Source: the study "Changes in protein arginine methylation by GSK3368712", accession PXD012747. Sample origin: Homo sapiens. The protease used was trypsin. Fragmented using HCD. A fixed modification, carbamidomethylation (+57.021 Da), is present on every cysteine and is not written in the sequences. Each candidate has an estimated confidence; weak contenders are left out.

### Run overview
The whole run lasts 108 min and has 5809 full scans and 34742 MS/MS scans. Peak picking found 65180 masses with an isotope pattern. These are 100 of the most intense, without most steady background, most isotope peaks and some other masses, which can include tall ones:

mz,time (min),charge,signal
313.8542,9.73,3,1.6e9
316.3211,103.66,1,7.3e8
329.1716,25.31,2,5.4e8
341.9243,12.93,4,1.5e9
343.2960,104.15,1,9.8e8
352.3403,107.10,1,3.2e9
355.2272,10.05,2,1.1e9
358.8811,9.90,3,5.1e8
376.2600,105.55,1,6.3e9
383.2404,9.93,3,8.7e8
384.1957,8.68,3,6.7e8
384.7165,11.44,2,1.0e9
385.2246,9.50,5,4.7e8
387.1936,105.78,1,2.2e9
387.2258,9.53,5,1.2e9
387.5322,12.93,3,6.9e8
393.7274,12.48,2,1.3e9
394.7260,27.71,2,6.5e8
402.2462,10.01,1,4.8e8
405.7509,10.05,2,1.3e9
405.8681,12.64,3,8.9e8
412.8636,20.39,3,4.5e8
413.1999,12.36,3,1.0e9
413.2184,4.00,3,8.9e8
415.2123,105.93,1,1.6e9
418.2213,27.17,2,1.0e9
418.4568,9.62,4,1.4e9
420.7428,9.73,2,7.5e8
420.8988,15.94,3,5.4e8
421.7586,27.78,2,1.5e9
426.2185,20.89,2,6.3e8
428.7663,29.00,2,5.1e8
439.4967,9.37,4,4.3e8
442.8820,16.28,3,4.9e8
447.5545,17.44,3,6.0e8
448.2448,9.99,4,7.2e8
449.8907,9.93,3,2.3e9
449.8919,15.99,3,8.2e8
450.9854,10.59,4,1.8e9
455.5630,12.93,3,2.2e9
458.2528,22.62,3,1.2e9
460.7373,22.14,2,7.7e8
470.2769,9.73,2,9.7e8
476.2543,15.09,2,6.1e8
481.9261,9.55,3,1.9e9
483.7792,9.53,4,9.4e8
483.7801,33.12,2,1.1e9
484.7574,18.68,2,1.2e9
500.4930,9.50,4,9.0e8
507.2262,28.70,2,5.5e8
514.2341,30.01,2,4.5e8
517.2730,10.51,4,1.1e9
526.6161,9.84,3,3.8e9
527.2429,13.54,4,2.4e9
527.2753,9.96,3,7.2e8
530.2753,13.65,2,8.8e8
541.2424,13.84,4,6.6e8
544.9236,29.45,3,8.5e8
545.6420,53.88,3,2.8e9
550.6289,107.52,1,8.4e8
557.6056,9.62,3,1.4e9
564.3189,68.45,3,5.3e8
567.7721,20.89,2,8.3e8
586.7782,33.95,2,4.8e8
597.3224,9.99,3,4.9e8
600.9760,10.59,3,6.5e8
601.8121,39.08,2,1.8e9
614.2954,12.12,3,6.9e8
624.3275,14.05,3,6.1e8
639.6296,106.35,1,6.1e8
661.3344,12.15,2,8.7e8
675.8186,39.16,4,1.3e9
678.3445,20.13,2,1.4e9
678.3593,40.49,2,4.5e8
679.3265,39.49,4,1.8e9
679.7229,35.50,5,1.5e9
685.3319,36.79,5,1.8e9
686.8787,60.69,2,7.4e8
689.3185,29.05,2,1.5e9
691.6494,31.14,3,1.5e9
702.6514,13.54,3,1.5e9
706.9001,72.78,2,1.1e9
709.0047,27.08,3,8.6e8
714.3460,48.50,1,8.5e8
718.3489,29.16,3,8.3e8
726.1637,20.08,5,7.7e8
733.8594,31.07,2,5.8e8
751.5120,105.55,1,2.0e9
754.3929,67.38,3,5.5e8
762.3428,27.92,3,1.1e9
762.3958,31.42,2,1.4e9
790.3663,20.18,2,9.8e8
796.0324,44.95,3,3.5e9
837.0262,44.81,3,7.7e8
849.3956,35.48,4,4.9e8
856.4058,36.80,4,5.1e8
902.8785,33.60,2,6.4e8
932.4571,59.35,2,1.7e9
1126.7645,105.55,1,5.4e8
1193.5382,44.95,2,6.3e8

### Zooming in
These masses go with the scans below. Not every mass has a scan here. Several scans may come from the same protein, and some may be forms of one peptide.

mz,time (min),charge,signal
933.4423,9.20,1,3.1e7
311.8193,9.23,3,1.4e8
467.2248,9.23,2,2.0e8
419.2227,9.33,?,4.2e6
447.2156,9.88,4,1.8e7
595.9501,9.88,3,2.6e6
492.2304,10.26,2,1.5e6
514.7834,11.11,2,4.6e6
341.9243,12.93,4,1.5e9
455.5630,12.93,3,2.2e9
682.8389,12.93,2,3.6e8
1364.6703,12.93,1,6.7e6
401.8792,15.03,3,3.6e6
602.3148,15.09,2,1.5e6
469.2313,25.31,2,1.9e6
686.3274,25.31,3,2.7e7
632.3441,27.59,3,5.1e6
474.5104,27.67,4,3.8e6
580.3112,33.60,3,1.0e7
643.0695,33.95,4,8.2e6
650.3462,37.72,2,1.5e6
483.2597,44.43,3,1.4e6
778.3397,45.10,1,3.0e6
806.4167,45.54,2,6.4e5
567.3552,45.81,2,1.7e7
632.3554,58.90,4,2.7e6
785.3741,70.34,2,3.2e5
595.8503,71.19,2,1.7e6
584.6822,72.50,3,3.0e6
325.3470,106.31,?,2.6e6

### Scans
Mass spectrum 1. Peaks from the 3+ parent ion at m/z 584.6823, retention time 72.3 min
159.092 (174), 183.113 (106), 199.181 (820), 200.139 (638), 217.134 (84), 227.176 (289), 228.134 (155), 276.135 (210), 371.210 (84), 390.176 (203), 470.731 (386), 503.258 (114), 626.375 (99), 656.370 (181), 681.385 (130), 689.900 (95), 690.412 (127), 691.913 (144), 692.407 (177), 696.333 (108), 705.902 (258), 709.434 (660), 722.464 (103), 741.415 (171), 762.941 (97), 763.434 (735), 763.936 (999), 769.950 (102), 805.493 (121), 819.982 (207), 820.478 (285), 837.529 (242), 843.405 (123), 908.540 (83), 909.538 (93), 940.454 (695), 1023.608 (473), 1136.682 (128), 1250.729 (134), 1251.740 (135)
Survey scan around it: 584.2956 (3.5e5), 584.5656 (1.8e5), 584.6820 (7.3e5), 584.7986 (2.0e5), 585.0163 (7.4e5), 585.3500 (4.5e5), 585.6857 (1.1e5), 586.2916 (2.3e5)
Fragment ions: 159.09 (W immonium) | 199.18 (a2) | 200.14 (NL-28 internal) | 227.18 (b2) | 228.13 (NL internal) | 276.14 (FQ internal) | 390.18 (FQN internal) | 503.26 (LFQN internal) | 681.39 (y11-17^2+) | 689.90 (y11^2+) | 692.41 (y6-17) | 709.43 (y6) | 763.43 (y12^2+) | 763.94 (y12^2+ iso1) | 819.98 (y13^2+) | 820.48 (y13^2+ iso1) | 837.53 (y7) | 1023.61 (y8) | 1136.68 (y9) | 1250.73 (y10) | 1251.74 (y10 iso1)
Assignment: LLFQNLWKPR(+14.02)LNVP, 99%

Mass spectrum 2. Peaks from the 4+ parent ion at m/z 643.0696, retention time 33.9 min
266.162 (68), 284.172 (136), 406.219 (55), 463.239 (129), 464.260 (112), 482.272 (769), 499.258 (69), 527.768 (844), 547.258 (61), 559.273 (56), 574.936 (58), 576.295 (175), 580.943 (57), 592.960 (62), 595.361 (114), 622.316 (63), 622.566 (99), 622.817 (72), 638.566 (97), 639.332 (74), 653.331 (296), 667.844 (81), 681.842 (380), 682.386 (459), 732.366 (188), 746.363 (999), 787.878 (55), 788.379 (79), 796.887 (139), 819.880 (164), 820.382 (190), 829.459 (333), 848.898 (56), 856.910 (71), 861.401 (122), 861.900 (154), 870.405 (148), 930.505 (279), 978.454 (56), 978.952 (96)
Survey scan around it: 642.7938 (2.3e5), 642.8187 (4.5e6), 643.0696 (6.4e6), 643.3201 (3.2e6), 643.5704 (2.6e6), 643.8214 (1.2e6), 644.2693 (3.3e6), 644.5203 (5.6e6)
Fragment ions: -
Assignment: no peptide assigned

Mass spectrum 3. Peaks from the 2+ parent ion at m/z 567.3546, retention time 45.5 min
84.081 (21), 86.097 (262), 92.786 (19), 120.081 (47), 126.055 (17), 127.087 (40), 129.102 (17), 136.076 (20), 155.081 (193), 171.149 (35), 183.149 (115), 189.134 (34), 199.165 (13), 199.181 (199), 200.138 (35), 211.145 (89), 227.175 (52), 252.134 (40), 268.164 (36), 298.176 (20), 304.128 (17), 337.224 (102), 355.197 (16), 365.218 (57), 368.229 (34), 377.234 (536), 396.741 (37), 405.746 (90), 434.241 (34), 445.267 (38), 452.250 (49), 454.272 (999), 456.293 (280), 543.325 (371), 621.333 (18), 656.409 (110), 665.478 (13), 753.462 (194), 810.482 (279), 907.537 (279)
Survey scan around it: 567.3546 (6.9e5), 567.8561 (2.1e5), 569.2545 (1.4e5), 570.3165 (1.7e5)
Fragment ions: 86.10 (L/I immonium) | 127.09 (PG-28 internal) | 155.08 (PG internal) | 183.15 (IP-28 internal) | 189.13 (y1) | 199.18 (a2) | 211.15 (IP internal) | 227.18 (b2) | 252.13 (PGP internal) | 268.16 (IPG internal) | 298.18 (PLS internal) | 355.20 (GPLS internal) | 365.22 (IPGP internal) | 368.23 (y7-18^2+) | 377.23 (y7^2+) | 396.74 (y8-18^2+) | 405.75 (y8^2+) | 445.27 (y9-18^2+) | 452.25 (PGPLS internal) | 454.27 (y9^2+) | 456.29 (y4) | 543.33 (y5) | 656.41 (y6) | 753.46 (y7) | 810.48 (y8) | 907.54 (y9)
Assignment: LIPGPLSPVAR(+14.02), 99%

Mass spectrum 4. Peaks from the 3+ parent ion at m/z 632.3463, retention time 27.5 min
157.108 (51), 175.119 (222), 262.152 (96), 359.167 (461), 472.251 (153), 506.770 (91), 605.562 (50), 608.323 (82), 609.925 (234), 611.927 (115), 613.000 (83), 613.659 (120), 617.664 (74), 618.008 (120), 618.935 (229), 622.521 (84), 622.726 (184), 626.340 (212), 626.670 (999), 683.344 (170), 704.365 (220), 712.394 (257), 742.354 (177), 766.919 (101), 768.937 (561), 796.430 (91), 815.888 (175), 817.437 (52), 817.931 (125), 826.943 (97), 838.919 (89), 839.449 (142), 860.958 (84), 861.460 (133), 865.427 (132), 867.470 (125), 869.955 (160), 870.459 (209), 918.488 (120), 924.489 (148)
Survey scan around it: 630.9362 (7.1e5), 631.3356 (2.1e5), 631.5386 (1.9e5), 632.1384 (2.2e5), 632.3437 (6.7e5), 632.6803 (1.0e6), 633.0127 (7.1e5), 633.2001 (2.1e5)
Fragment ions: 157.11 (y1-18) | 175.12 (y1) | 262.15 (y2) | 359.17 (b3) | 472.25 (b4) | 608.32 (b6-18) | 626.34 (prec-18^3+) | 626.67 (prec-17^3+) | 683.34 (b7) | 704.37 (y7) | 712.39 (y15^2+) | 766.92 (b16^2+) | 768.94 (y16^2+) | 796.43 (b8) | 817.44 (b17^2+) | 817.93 (y17-17^2+) | 860.96 (b18^2+) | 861.46 (y18-17^2+) | 867.47 (b9) | 869.96 (y18^2+) | 870.46 (y18^2+ iso1) | 924.49 (b10)
Assignment: RSDLPGGLAGPR(+14.02)GGLNTSR, 99%

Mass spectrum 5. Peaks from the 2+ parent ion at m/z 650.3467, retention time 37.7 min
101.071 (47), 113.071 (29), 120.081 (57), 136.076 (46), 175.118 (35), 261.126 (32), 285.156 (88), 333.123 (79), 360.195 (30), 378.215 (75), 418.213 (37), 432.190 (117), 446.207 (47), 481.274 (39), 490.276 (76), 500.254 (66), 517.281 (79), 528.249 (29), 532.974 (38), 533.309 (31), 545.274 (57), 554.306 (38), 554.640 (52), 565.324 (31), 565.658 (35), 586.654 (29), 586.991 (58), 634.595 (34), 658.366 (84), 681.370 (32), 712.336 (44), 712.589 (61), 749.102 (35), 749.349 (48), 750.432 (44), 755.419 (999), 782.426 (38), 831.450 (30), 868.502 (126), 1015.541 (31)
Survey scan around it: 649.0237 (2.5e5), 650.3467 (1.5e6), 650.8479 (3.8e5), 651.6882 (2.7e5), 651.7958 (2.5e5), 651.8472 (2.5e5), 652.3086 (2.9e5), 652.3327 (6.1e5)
Fragment ions: 101.07 (Q immonium) | 120.08 (F immonium) | 261.13 (M(+15.99)L internal) | 285.16 (b3) | 333.12 (GQM(+15.99) internal) | 378.22 (y7^2+) | 432.19 (b4) | 446.21 (GQM(+15.99)L internal) | 481.27 (b5-64) | 490.28 (y4) | 517.28 (a5) | 528.25 (b5-17) | 545.27 (b5) | 658.37 (y6) | 755.42 (y7) | 868.50 (y8) | 1015.54 (y9)
Assignment: VGQM(+15.99)LPPAPGFR(+14.02), 90%

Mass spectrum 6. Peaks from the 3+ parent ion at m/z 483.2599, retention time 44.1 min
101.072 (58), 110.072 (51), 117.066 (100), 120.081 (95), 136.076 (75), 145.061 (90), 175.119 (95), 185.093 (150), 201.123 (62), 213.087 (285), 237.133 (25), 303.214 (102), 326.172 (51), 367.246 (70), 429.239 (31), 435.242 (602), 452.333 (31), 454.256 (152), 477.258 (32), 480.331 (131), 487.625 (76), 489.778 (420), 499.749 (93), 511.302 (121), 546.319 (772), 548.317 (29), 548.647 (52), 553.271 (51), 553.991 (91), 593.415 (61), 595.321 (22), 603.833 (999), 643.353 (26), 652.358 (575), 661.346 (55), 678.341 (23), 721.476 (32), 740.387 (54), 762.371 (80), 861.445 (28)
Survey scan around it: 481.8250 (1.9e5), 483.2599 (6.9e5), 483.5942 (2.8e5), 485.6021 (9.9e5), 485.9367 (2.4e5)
Fragment ions: 117.07 (a2) | 120.08 (F immonium) | 145.06 (b2) | 175.12 (y1) | 185.09 (SP internal) | 213.09 (PD internal) | 326.17 (PDL internal) | 435.24 (y12^3+) | 454.26 (y8^2+) | 477.26 (prec-18^3+) | 489.78 (y9^2+) | 546.32 (y10^2+) | 553.27 (y5) | 595.32 (y11-17^2+) | 603.83 (y11^2+) | 643.35 (y12-18^2+) | 652.36 (y12^2+)
Assignment: GSPDLAALR(+14.02)GSFSR, 99%

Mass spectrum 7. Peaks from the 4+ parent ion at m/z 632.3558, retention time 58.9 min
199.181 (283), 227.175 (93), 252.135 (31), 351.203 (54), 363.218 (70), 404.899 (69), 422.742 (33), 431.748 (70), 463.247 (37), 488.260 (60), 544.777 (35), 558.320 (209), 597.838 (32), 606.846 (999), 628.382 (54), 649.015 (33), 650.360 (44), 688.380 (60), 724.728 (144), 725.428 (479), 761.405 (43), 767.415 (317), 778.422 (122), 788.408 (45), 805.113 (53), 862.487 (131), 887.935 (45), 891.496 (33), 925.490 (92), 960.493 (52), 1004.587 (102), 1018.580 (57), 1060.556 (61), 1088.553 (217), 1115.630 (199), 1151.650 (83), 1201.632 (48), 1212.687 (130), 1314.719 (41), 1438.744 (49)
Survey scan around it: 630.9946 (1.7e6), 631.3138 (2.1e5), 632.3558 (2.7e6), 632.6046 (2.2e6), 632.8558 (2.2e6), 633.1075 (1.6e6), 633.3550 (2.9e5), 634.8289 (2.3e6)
Fragment ions: 199.18 (a2) | 227.18 (b2) | 252.14 (PPG internal) | 351.20 (PPGV internal) | 363.22 (y7^2+) | 404.90 (y12^3+) | 422.74 (y8-18^2+) | 431.75 (y8^2+) | 488.26 (PPGVH internal) | 558.32 (y11^2+) | 597.84 (y12-18^2+) | 606.85 (y12^2+) | 628.38 (y6) | 649.02 (y18^3+) | 688.38 (y13^2+) | 724.73 (y20^3+) | 725.43 (y7) | 767.42 (y21^3+) | 805.11 (y22^3+) | 862.49 (y8) | 1004.59 (b9) | 1018.58 (y10) | 1115.63 (y11) | 1151.65 (b10) | 1212.69 (y12) | 1314.72 (b11)
Assignment: LLQGR(+14.02)PPLDFYPPGVHPSGLVPR, 99%

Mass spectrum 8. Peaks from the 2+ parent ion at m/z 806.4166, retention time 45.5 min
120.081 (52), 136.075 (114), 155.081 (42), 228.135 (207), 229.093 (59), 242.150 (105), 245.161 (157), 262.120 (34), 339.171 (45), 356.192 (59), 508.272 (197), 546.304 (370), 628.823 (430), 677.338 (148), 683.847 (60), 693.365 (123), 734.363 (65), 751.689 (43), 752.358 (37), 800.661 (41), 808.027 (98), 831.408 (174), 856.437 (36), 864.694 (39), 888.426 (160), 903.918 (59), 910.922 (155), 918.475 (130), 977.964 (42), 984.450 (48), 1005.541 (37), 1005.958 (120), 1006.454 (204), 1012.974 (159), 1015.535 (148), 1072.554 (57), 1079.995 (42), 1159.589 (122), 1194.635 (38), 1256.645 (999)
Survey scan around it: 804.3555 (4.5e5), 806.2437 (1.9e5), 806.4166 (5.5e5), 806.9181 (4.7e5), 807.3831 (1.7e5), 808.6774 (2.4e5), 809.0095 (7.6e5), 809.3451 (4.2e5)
Fragment ions: 120.08 (F immonium) | 136.08 (Y immonium) | 155.08 (GP internal) | 228.14 (b3) | 242.15 (LQ internal) | 339.17 (b4-17) | 356.19 (b4) | 508.27 (y8^2+) | 546.30 (y4) | 628.82 (y11^2+) | 683.85 (y12-18^2+) | 693.37 (y5) | 918.48 (y7) | 1015.54 (y8) | 1072.55 (y9) | 1159.59 (y10) | 1256.65 (y11)
Assignment: GGLQPSGPPQFPPYR(+14.02), 99%

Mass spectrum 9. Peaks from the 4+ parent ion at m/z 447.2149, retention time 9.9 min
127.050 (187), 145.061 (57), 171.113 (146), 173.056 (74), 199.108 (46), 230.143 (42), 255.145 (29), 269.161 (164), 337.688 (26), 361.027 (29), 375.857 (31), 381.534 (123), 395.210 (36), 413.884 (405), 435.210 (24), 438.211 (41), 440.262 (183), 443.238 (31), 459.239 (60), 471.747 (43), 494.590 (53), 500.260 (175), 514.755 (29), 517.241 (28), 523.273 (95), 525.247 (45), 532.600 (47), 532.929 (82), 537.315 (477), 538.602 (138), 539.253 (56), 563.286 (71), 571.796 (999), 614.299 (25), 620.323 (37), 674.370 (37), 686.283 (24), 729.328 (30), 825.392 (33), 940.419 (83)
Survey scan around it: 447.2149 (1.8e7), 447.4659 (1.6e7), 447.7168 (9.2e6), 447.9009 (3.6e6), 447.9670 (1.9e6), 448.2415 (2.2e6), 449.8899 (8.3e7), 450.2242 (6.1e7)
Fragment ions: 145.06 (a2) | 173.06 (b2) | 255.15 (y2-17) | 269.16 (y5^2+) | 337.69 (y6^2+) | 440.26 (y4) | 443.24 (y8^2+) | 471.75 (y9^2+) | 500.26 (y10^2+) | 537.32 (y5) | 538.60 (y17^3+) | 674.37 (y6) | 686.28 (b8)
Assignment: GDDGR(+14.02)GGGTGGPNHPPAPR, 90%

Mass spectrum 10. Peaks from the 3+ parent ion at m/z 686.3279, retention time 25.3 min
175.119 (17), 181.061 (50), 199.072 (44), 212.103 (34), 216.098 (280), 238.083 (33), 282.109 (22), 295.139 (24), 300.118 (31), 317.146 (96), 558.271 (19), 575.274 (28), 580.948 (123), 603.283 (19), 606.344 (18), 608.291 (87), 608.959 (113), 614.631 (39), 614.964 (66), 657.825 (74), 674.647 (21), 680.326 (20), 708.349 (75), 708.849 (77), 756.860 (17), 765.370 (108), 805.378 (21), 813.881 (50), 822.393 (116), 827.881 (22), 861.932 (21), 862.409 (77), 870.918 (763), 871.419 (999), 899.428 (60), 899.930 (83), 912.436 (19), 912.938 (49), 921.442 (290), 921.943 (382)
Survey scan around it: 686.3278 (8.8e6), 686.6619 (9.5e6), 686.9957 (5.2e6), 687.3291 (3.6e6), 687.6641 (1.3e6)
Fragment ions: 175.12 (y1) | 199.07 (b2-17) | 212.10 (PN internal) | 216.10 (b2) | 300.12 (b3-17) | 317.15 (b3) | 580.95 (y15^3+) | 606.34 (y5) | 608.29 (y10^2+) | 614.63 (y16^3+) | 614.96 (y16^3+ iso1) | 657.83 (y11^2+) | 680.33 (prec-18^3+) | 708.35 (y12^2+) | 708.85 (y12^2+ iso1) | 756.86 (y13-17^2+) | 765.37 (y13^2+) | 813.88 (y14-17^2+) | 822.39 (y14^2+) | 862.41 (y15-17^2+) | 870.92 (y15^2+) | 871.42 (y15^2+ iso1) | 912.44 (y16-18^2+) | 921.44 (y16^2+) | 921.94 (y16^2+ iso1)
Assignment: SQTPNNTVTYESER(+14.02)GGFR, 98%

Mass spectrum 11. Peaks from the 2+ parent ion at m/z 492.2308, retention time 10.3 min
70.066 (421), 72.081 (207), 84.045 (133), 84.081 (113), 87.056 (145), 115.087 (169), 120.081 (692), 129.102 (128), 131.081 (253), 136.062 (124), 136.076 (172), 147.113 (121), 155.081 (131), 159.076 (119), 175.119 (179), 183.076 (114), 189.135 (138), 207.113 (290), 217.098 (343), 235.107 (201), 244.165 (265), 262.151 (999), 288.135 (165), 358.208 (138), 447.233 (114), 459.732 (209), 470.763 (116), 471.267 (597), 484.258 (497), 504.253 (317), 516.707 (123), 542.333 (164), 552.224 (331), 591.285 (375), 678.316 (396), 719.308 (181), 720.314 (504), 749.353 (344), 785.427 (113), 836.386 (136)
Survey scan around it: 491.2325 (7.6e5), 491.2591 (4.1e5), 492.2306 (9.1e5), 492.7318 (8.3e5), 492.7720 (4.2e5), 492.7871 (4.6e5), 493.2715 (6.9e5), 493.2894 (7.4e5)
Fragment ions: 120.08 (F immonium) | 189.14 (y1) | 207.11 (a2) | 217.10 (b2-18) | 235.11 (b2) | 288.14 (b3-18) | 447.23 (y5) | 504.25 (y6) | 591.29 (y7) | 678.32 (y8) | 749.35 (y9) | 836.39 (y10)
Assignment: FSASSGGGGSR(+14.02), 99%

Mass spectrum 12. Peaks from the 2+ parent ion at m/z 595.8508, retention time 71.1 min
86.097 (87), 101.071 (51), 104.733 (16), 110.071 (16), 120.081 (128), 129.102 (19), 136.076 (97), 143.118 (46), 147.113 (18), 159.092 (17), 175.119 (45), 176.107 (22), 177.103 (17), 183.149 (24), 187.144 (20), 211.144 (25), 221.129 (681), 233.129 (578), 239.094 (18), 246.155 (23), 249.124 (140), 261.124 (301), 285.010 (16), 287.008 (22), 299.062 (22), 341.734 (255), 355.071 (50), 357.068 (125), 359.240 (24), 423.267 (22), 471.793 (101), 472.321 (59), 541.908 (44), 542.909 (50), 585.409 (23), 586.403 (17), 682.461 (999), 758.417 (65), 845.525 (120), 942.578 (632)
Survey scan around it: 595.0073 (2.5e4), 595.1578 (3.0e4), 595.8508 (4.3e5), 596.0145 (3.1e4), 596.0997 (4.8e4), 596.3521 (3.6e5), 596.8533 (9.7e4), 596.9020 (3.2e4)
Fragment ions: 86.10 (L/I immonium) | 120.08 (F immonium) | 136.08 (Y immonium) | 175.12 (y1) | 183.15 (PL-28 internal) | 211.14 (PL internal) | 221.13 (a2) | 233.13 (PY-28 internal) | 246.16 (y2) | 249.12 (b2) | 261.12 (PY internal) | 341.73 (y6^2+) | 359.24 (y3) | 423.27 (y7^2+) | 471.79 (y8^2+) | 472.32 (y4) | 585.41 (y5) | 682.46 (y6) | 845.53 (y7) | 942.58 (y8)
Assignment: TFPYPLLLAR, 99%

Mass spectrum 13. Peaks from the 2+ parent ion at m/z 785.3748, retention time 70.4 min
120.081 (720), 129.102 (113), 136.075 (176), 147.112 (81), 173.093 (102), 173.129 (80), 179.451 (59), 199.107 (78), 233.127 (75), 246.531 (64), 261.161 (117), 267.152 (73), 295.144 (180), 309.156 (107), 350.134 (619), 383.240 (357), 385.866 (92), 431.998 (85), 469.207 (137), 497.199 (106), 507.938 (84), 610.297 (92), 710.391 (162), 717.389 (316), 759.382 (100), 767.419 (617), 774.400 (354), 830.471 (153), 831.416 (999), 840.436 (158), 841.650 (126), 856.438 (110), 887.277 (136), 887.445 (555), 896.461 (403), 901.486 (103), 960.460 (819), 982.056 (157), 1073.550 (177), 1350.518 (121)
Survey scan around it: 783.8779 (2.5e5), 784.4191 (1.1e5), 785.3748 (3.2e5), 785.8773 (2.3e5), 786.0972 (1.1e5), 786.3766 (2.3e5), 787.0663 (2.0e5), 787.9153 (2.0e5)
Fragment ions: 120.08 (F immonium) | 261.16 (FL internal) | 267.15 (FF-28 internal) | 295.14 (FF internal) | 350.13 (b3) | 383.24 (y3) | 469.21 (a4) | 497.20 (b4) | 610.30 (b5) | 767.42 (y7-64) | 774.40 (y6) | 831.42 (y7) | 896.46 (y8-64) | 960.46 (y8) | 1073.55 (y9)
Assignment: SDFFLEGPFM(+15.99)PPR(+14.02), 99%

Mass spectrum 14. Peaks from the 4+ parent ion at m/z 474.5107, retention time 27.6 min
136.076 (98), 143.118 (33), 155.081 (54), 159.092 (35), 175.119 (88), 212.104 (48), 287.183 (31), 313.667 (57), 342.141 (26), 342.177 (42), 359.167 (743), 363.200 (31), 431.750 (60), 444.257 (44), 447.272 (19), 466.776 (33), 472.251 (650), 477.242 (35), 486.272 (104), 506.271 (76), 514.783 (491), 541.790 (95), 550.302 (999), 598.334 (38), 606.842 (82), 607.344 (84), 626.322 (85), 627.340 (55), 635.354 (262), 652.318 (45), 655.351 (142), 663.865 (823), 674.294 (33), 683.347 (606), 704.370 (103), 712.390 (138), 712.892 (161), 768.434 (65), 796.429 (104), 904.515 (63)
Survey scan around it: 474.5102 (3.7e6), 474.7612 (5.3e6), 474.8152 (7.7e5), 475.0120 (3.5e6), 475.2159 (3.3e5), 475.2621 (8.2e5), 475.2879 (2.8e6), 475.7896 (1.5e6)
Same neutral mass as scan 4, in a different charge state and at about the same time. Shared peaks include that scan's b3, b4, b7, b8, y1, y7 and y15^2+.
Fragment ions: 155.08 (PG internal) | 175.12 (y1) | 212.10 (PGG internal) | 313.67 (b6^2+) | 342.14 (b3-17) | 342.18 (b7^2+) | 359.17 (b3) | 363.20 (y3) | 444.26 (a4) | 472.25 (b4) | 477.24 (y4) | 486.27 (y9^2+) | 506.27 (y10-17^2+) | 514.78 (y10^2+) | 541.79 (y11-17^2+) | 550.30 (y11^2+) | 598.33 (y12-17^2+) | 606.84 (y12^2+) | 607.34 (y12^2+ iso1) | 626.32 (b6) | 635.35 (y13^2+) | 655.35 (y14-17^2+) | 663.87 (y14^2+) | 683.35 (b7) | 704.37 (y7) | 712.39 (y15^2+) | 712.89 (y15^2+ iso1) | 768.43 (a8) | 796.43 (b8)
Assignment: RSDLPGGLAGPR(+14.02)GGLNTSR, 99%

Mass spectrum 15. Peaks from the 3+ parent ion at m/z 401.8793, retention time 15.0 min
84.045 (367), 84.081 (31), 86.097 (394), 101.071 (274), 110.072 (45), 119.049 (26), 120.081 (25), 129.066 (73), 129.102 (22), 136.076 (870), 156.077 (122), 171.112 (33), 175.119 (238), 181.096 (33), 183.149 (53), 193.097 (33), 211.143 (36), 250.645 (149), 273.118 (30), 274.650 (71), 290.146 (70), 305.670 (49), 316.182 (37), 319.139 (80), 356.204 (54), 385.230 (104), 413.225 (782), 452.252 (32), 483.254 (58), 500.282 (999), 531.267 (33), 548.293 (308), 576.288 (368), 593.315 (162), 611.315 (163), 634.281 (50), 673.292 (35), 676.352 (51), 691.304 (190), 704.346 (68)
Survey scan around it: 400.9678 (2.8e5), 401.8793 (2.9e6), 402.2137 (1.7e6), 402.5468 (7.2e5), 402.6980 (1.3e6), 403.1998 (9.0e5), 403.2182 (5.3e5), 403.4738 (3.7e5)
Fragment ions: 84.05 (Q-17 immonium) | 86.10 (L/I immonium) | 101.07 (Q immonium) | 129.07 (GA internal) | 136.08 (Y immonium) | 175.12 (y1) | 183.15 (PL-28 internal) | 211.14 (PL internal) | 250.65 (y4^2+) | 273.12 (y2-17) | 290.15 (y2) | 305.67 (y5-18^2+) | 356.20 (b4) | 385.23 (a5) | 413.23 (b5) | 483.25 (y4-17) | 500.28 (y4) | 548.29 (a6) | 576.29 (b6) | 611.32 (y5-17) | 676.35 (a7) | 704.35 (b7)
Assignment: R(+14.02)GAGGYQPLDR, 99%

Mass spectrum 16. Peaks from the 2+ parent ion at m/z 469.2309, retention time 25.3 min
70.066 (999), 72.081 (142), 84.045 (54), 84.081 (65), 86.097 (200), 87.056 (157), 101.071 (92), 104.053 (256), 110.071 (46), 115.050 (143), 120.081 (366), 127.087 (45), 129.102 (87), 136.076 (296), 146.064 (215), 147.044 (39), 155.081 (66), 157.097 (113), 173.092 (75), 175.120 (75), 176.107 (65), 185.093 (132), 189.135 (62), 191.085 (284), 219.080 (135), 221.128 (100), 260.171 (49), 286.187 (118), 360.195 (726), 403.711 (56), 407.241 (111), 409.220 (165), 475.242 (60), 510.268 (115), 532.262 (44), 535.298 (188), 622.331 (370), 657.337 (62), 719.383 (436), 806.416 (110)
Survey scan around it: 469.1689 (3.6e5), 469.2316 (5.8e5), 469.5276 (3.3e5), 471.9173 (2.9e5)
Fragment ions: 70.07 (P immonium) | 84.05 (Q-17 immonium) | 101.07 (Q immonium) | 104.05 (M immonium) | 120.08 (F immonium) | 157.10 (SP-28 internal) | 185.09 (SP internal) | 189.14 (y1) | 191.09 (a2) | 219.08 (b2) | 260.17 (y2) | 360.20 (y6^2+) | 403.71 (y7^2+) | 407.24 (y3) | 535.30 (y4) | 622.33 (y5) | 719.38 (y6) | 806.42 (y7)
Assignment: MSPSQFAR(+14.02), 99%

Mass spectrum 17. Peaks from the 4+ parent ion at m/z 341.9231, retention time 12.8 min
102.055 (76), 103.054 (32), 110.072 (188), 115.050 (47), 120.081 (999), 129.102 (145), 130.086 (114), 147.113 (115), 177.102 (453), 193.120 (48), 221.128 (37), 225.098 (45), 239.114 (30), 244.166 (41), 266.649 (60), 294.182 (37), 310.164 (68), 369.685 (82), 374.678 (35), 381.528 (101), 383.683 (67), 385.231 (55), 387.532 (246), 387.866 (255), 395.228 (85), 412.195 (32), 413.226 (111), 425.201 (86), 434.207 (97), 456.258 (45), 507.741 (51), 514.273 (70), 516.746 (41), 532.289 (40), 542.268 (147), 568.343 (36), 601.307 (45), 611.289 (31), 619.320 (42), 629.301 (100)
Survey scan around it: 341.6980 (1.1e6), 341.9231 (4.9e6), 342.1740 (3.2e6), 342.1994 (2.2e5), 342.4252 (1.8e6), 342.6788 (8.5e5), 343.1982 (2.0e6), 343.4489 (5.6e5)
Fragment ions: 102.06 (E immonium) | 110.07 (H immonium) | 115.05 (GG internal) | 120.08 (F immonium) | 129.10 (y1-18) | 130.09 (y1-17) | 147.11 (y1) | 177.10 (a2) | 225.10 (SH internal) | 239.11 (HT internal) | 266.65 (y4^2+) | 294.18 (y2) | 310.16 (y5^2+) | 387.53 (y11^3+) | 387.87 (y11^3+ iso1) | 395.23 (y3) | 514.27 (y4-18) | 532.29 (y4) | 601.31 (y5-18) | 619.32 (y5)
Assignment: GFGR(+14.02)GGAESHTFK, 99%

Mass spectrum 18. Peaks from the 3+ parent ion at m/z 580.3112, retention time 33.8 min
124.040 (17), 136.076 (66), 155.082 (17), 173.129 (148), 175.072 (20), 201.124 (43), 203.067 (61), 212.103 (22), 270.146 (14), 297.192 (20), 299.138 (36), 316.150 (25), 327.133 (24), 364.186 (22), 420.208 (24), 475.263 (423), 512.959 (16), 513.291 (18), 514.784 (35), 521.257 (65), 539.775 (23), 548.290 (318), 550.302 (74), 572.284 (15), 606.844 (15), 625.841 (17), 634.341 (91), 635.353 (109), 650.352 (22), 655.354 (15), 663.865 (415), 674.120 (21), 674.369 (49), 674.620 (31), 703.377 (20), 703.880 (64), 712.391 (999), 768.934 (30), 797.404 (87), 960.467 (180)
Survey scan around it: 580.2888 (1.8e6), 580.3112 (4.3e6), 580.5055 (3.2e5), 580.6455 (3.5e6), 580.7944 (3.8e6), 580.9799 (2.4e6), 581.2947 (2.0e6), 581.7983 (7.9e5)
Relative to scan 14, the neutral mass is about 156.10 Da lighter. The peaks in common include scan 14's y10^2+, y11^2+, y12^2+, y13^2+, y14^2+ and y15^2+. Moved by the same mass: scan 14's b3 to 203.07 (b2 here), b4 to 316.15 (b3 here).
Fragment ions: 155.08 (PG internal) | 175.07 (a2) | 203.07 (b2) | 212.10 (PGG internal) | 316.15 (b3) | 475.26 (y15^3+) | 512.96 (y16^3+) | 513.29 (y16^3+ iso1) | 514.78 (y10^2+) | 550.30 (y11^2+) | 606.84 (y12^2+) | 635.35 (y13^2+) | 655.35 (y14-17^2+) | 663.87 (y14^2+) | 703.88 (y15-17^2+) | 712.39 (y15^2+) | 768.93 (y16^2+)
Assignment: SDLPGGLAGPR(+14.02)GGLNTSR, 80%; or SDLPGGLAGPRGGLNTSR(+14.02), 10%
Another precursor seems to contribute: SIYYITGESK, charge 2, m/z 580.80; its peaks: 201.12 (b2) | 364.19 (b3) | 420.21 (y4) | 521.26 (y5) | 634.34 (y6) | 797.40 (y7) | 960.47 (y8)

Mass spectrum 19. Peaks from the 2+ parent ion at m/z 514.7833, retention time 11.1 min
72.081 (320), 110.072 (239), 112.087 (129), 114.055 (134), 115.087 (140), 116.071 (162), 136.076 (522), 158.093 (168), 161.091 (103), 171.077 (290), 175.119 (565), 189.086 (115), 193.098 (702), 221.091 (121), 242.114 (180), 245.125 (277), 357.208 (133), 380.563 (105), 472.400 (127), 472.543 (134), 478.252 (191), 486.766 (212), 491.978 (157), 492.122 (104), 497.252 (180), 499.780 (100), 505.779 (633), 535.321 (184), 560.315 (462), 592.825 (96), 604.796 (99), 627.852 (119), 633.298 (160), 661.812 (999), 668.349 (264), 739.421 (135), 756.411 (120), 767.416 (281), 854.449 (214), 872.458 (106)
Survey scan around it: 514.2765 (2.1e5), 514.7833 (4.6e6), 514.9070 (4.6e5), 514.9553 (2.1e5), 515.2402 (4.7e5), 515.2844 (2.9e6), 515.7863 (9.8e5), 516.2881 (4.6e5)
Fragment ions: 72.08 (V immonium) | 112.09 (R-17 immonium) | 114.06 (b1) | 158.09 (y1-17) | 171.08 (b2) | 175.12 (y1) | 242.11 (b3) | 245.13 (y2-17) | 357.21 (y7-17^2+) | 505.78 (prec-18^2+) | 560.32 (y6) | 668.35 (b8) | 739.42 (a9) | 767.42 (b9) | 854.45 (b10)
Assignment: (+42.01)-AGAGR(+14.02)GAAVSR, 99%

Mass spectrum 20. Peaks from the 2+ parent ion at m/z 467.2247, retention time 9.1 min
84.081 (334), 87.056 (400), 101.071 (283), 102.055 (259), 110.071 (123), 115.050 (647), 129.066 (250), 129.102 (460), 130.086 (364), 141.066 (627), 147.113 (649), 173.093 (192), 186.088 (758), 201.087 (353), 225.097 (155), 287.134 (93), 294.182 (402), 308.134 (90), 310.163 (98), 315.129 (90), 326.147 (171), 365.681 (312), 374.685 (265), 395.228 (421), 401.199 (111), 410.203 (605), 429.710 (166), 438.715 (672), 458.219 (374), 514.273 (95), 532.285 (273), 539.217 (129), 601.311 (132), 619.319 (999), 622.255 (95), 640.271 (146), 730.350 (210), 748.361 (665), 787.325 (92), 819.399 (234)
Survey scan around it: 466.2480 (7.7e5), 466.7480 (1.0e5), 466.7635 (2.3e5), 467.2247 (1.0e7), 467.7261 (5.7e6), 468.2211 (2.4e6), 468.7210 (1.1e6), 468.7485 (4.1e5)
Compared with scan 17, the neutral mass is about 431.23 Da lighter. Recurring here: scan 17's y1, y2, y3, y4, y5 and y5^2+.
Fragment ions: 84.08 (K-17 immonium) | 87.06 (a2) | 101.07 (GA-28 internal) | 102.06 (E immonium) | 110.07 (H immonium) | 115.05 (b2) | 129.07 (GA internal) | 129.10 (y1-18) | 130.09 (y1-17) | 147.11 (y1) | 173.09 (AE-28 internal) | 186.09 (b3) | 201.09 (AE internal) | 225.10 (SH internal) | 287.13 (a4) | 294.18 (y2) | 308.13 (SHT-18 internal) | 310.16 (y5^2+) | 315.13 (b4) | 326.15 (SHT internal) | 365.68 (y6-18^2+) | 374.69 (y6^2+) | 395.23 (y3) | 401.20 (y7-18^2+) | 410.20 (y7^2+) | 429.71 (y8-18^2+) | 438.72 (y8^2+) | 458.22 (prec-18^2+) | 514.27 (y4-18) | 532.29 (y4) | 539.22 (b6) | 601.31 (y5-18) | 619.32 (y5) | 622.26 (b7-18) | 640.27 (b7) | 730.35 (y6-18) | 748.36 (y6) | 787.33 (b8) | 819.40 (y7)
Assignment: GGAESHTFK, 99%

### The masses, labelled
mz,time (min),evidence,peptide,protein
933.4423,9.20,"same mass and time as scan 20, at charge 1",GGAESHTFK,CRIP1
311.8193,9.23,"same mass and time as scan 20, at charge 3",GGAESHTFK,CRIP1
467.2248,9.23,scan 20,GGAESHTFK,CRIP1
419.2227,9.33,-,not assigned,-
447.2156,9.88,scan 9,GDDGR(+14.02)GGGTGGPNHPPAPR,PRRC2A
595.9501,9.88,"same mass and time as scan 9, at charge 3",GDDGR(+14.02)GGGTGGPNHPPAPR,PRRC2A
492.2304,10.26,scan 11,FSASSGGGGSR(+14.02),EIF4G2
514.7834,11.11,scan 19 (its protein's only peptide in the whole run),(+42.01)-AGAGR(+14.02)GAAVSR,CCDC137 (rests on one peptide)
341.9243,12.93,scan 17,GFGR(+14.02)GGAESHTFK,CRIP1
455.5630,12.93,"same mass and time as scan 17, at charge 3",GFGR(+14.02)GGAESHTFK,CRIP1
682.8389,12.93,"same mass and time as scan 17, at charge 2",GFGR(+14.02)GGAESHTFK,CRIP1
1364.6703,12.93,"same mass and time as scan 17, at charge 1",GFGR(+14.02)GGAESHTFK,CRIP1
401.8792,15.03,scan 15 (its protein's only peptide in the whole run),R(+14.02)GAGGYQPLDR,PCNX3 (rests on one peptide)
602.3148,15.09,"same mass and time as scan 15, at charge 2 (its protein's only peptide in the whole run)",R(+14.02)GAGGYQPLDR,PCNX3 (rests on one peptide)
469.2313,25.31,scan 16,MSPSQFAR(+14.02),PATL1
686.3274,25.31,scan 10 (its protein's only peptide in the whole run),SQTPNNTVTYESER(+14.02)GGFR,RLIM (rests on one peptide)
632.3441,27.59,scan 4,RSDLPGGLAGPR(+14.02)GGLNTSR,MEF2B (or a close relative)
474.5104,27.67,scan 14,RSDLPGGLAGPR(+14.02)GGLNTSR,MEF2B (or a close relative)
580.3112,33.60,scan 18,SDLPGGLAGPR(+14.02)GGLNTSR (site uncertain),MEF2B (or a close relative)
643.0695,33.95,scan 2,not assigned,-
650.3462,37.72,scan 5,VGQM(+15.99)LPPAPGFR(+14.02),PATL1
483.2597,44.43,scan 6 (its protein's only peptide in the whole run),GSPDLAALR(+14.02)GSFSR,ZC3H12D (rests on one peptide)
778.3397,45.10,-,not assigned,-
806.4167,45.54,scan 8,GGLQPSGPPQFPPYR(+14.02),PRRC2A
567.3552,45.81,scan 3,LIPGPLSPVAR(+14.02),PRRC2A
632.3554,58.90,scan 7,LLQGR(+14.02)PPLDFYPPGVHPSGLVPR,PRRC2A
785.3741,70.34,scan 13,SDFFLEGPFM(+15.99)PPR(+14.02),EIF4G2
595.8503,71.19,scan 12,TFPYPLLLAR,MEF2B
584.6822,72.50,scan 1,LLFQNLWKPR(+14.02)LNVP,EIF4E2
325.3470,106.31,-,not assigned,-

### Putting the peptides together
- Scans 3, 7, 8 and 9: 4 peptides of Protein PRRC2A (PRRC2A, P48634). These scans cover residues 233-247, 734-756, 1062-1080 and 1213-1223 of its 2157 residues.
- Scans 4, 12, 14 and 18: 3 peptides of Isoform 2 of Myocyte-specific enhancer factor 2B (MEF2B, Q02080-2). These scans cover residues 208-226 and 336-345 of its 368 residues. 2 of the peptides could also come from a close relative.
- Scans 5 and 16: 2 peptides of Protein PAT1 homolog 1 (PATL1, Q86TB9). These scans cover residues 277-284 and 305-316 of its 770 residues.
- Scans 11 and 13: 2 peptides of Eukaryotic translation initiation factor 4 gamma 2 (EIF4G2, P78344). These scans cover residues 13-23 and 348-360 of its 907 residues.
- Scans 17 and 20: 2 peptides of Cysteine-rich protein 1 (CRIP1, P50238). These scans cover residues 65-77 of its 77 residues.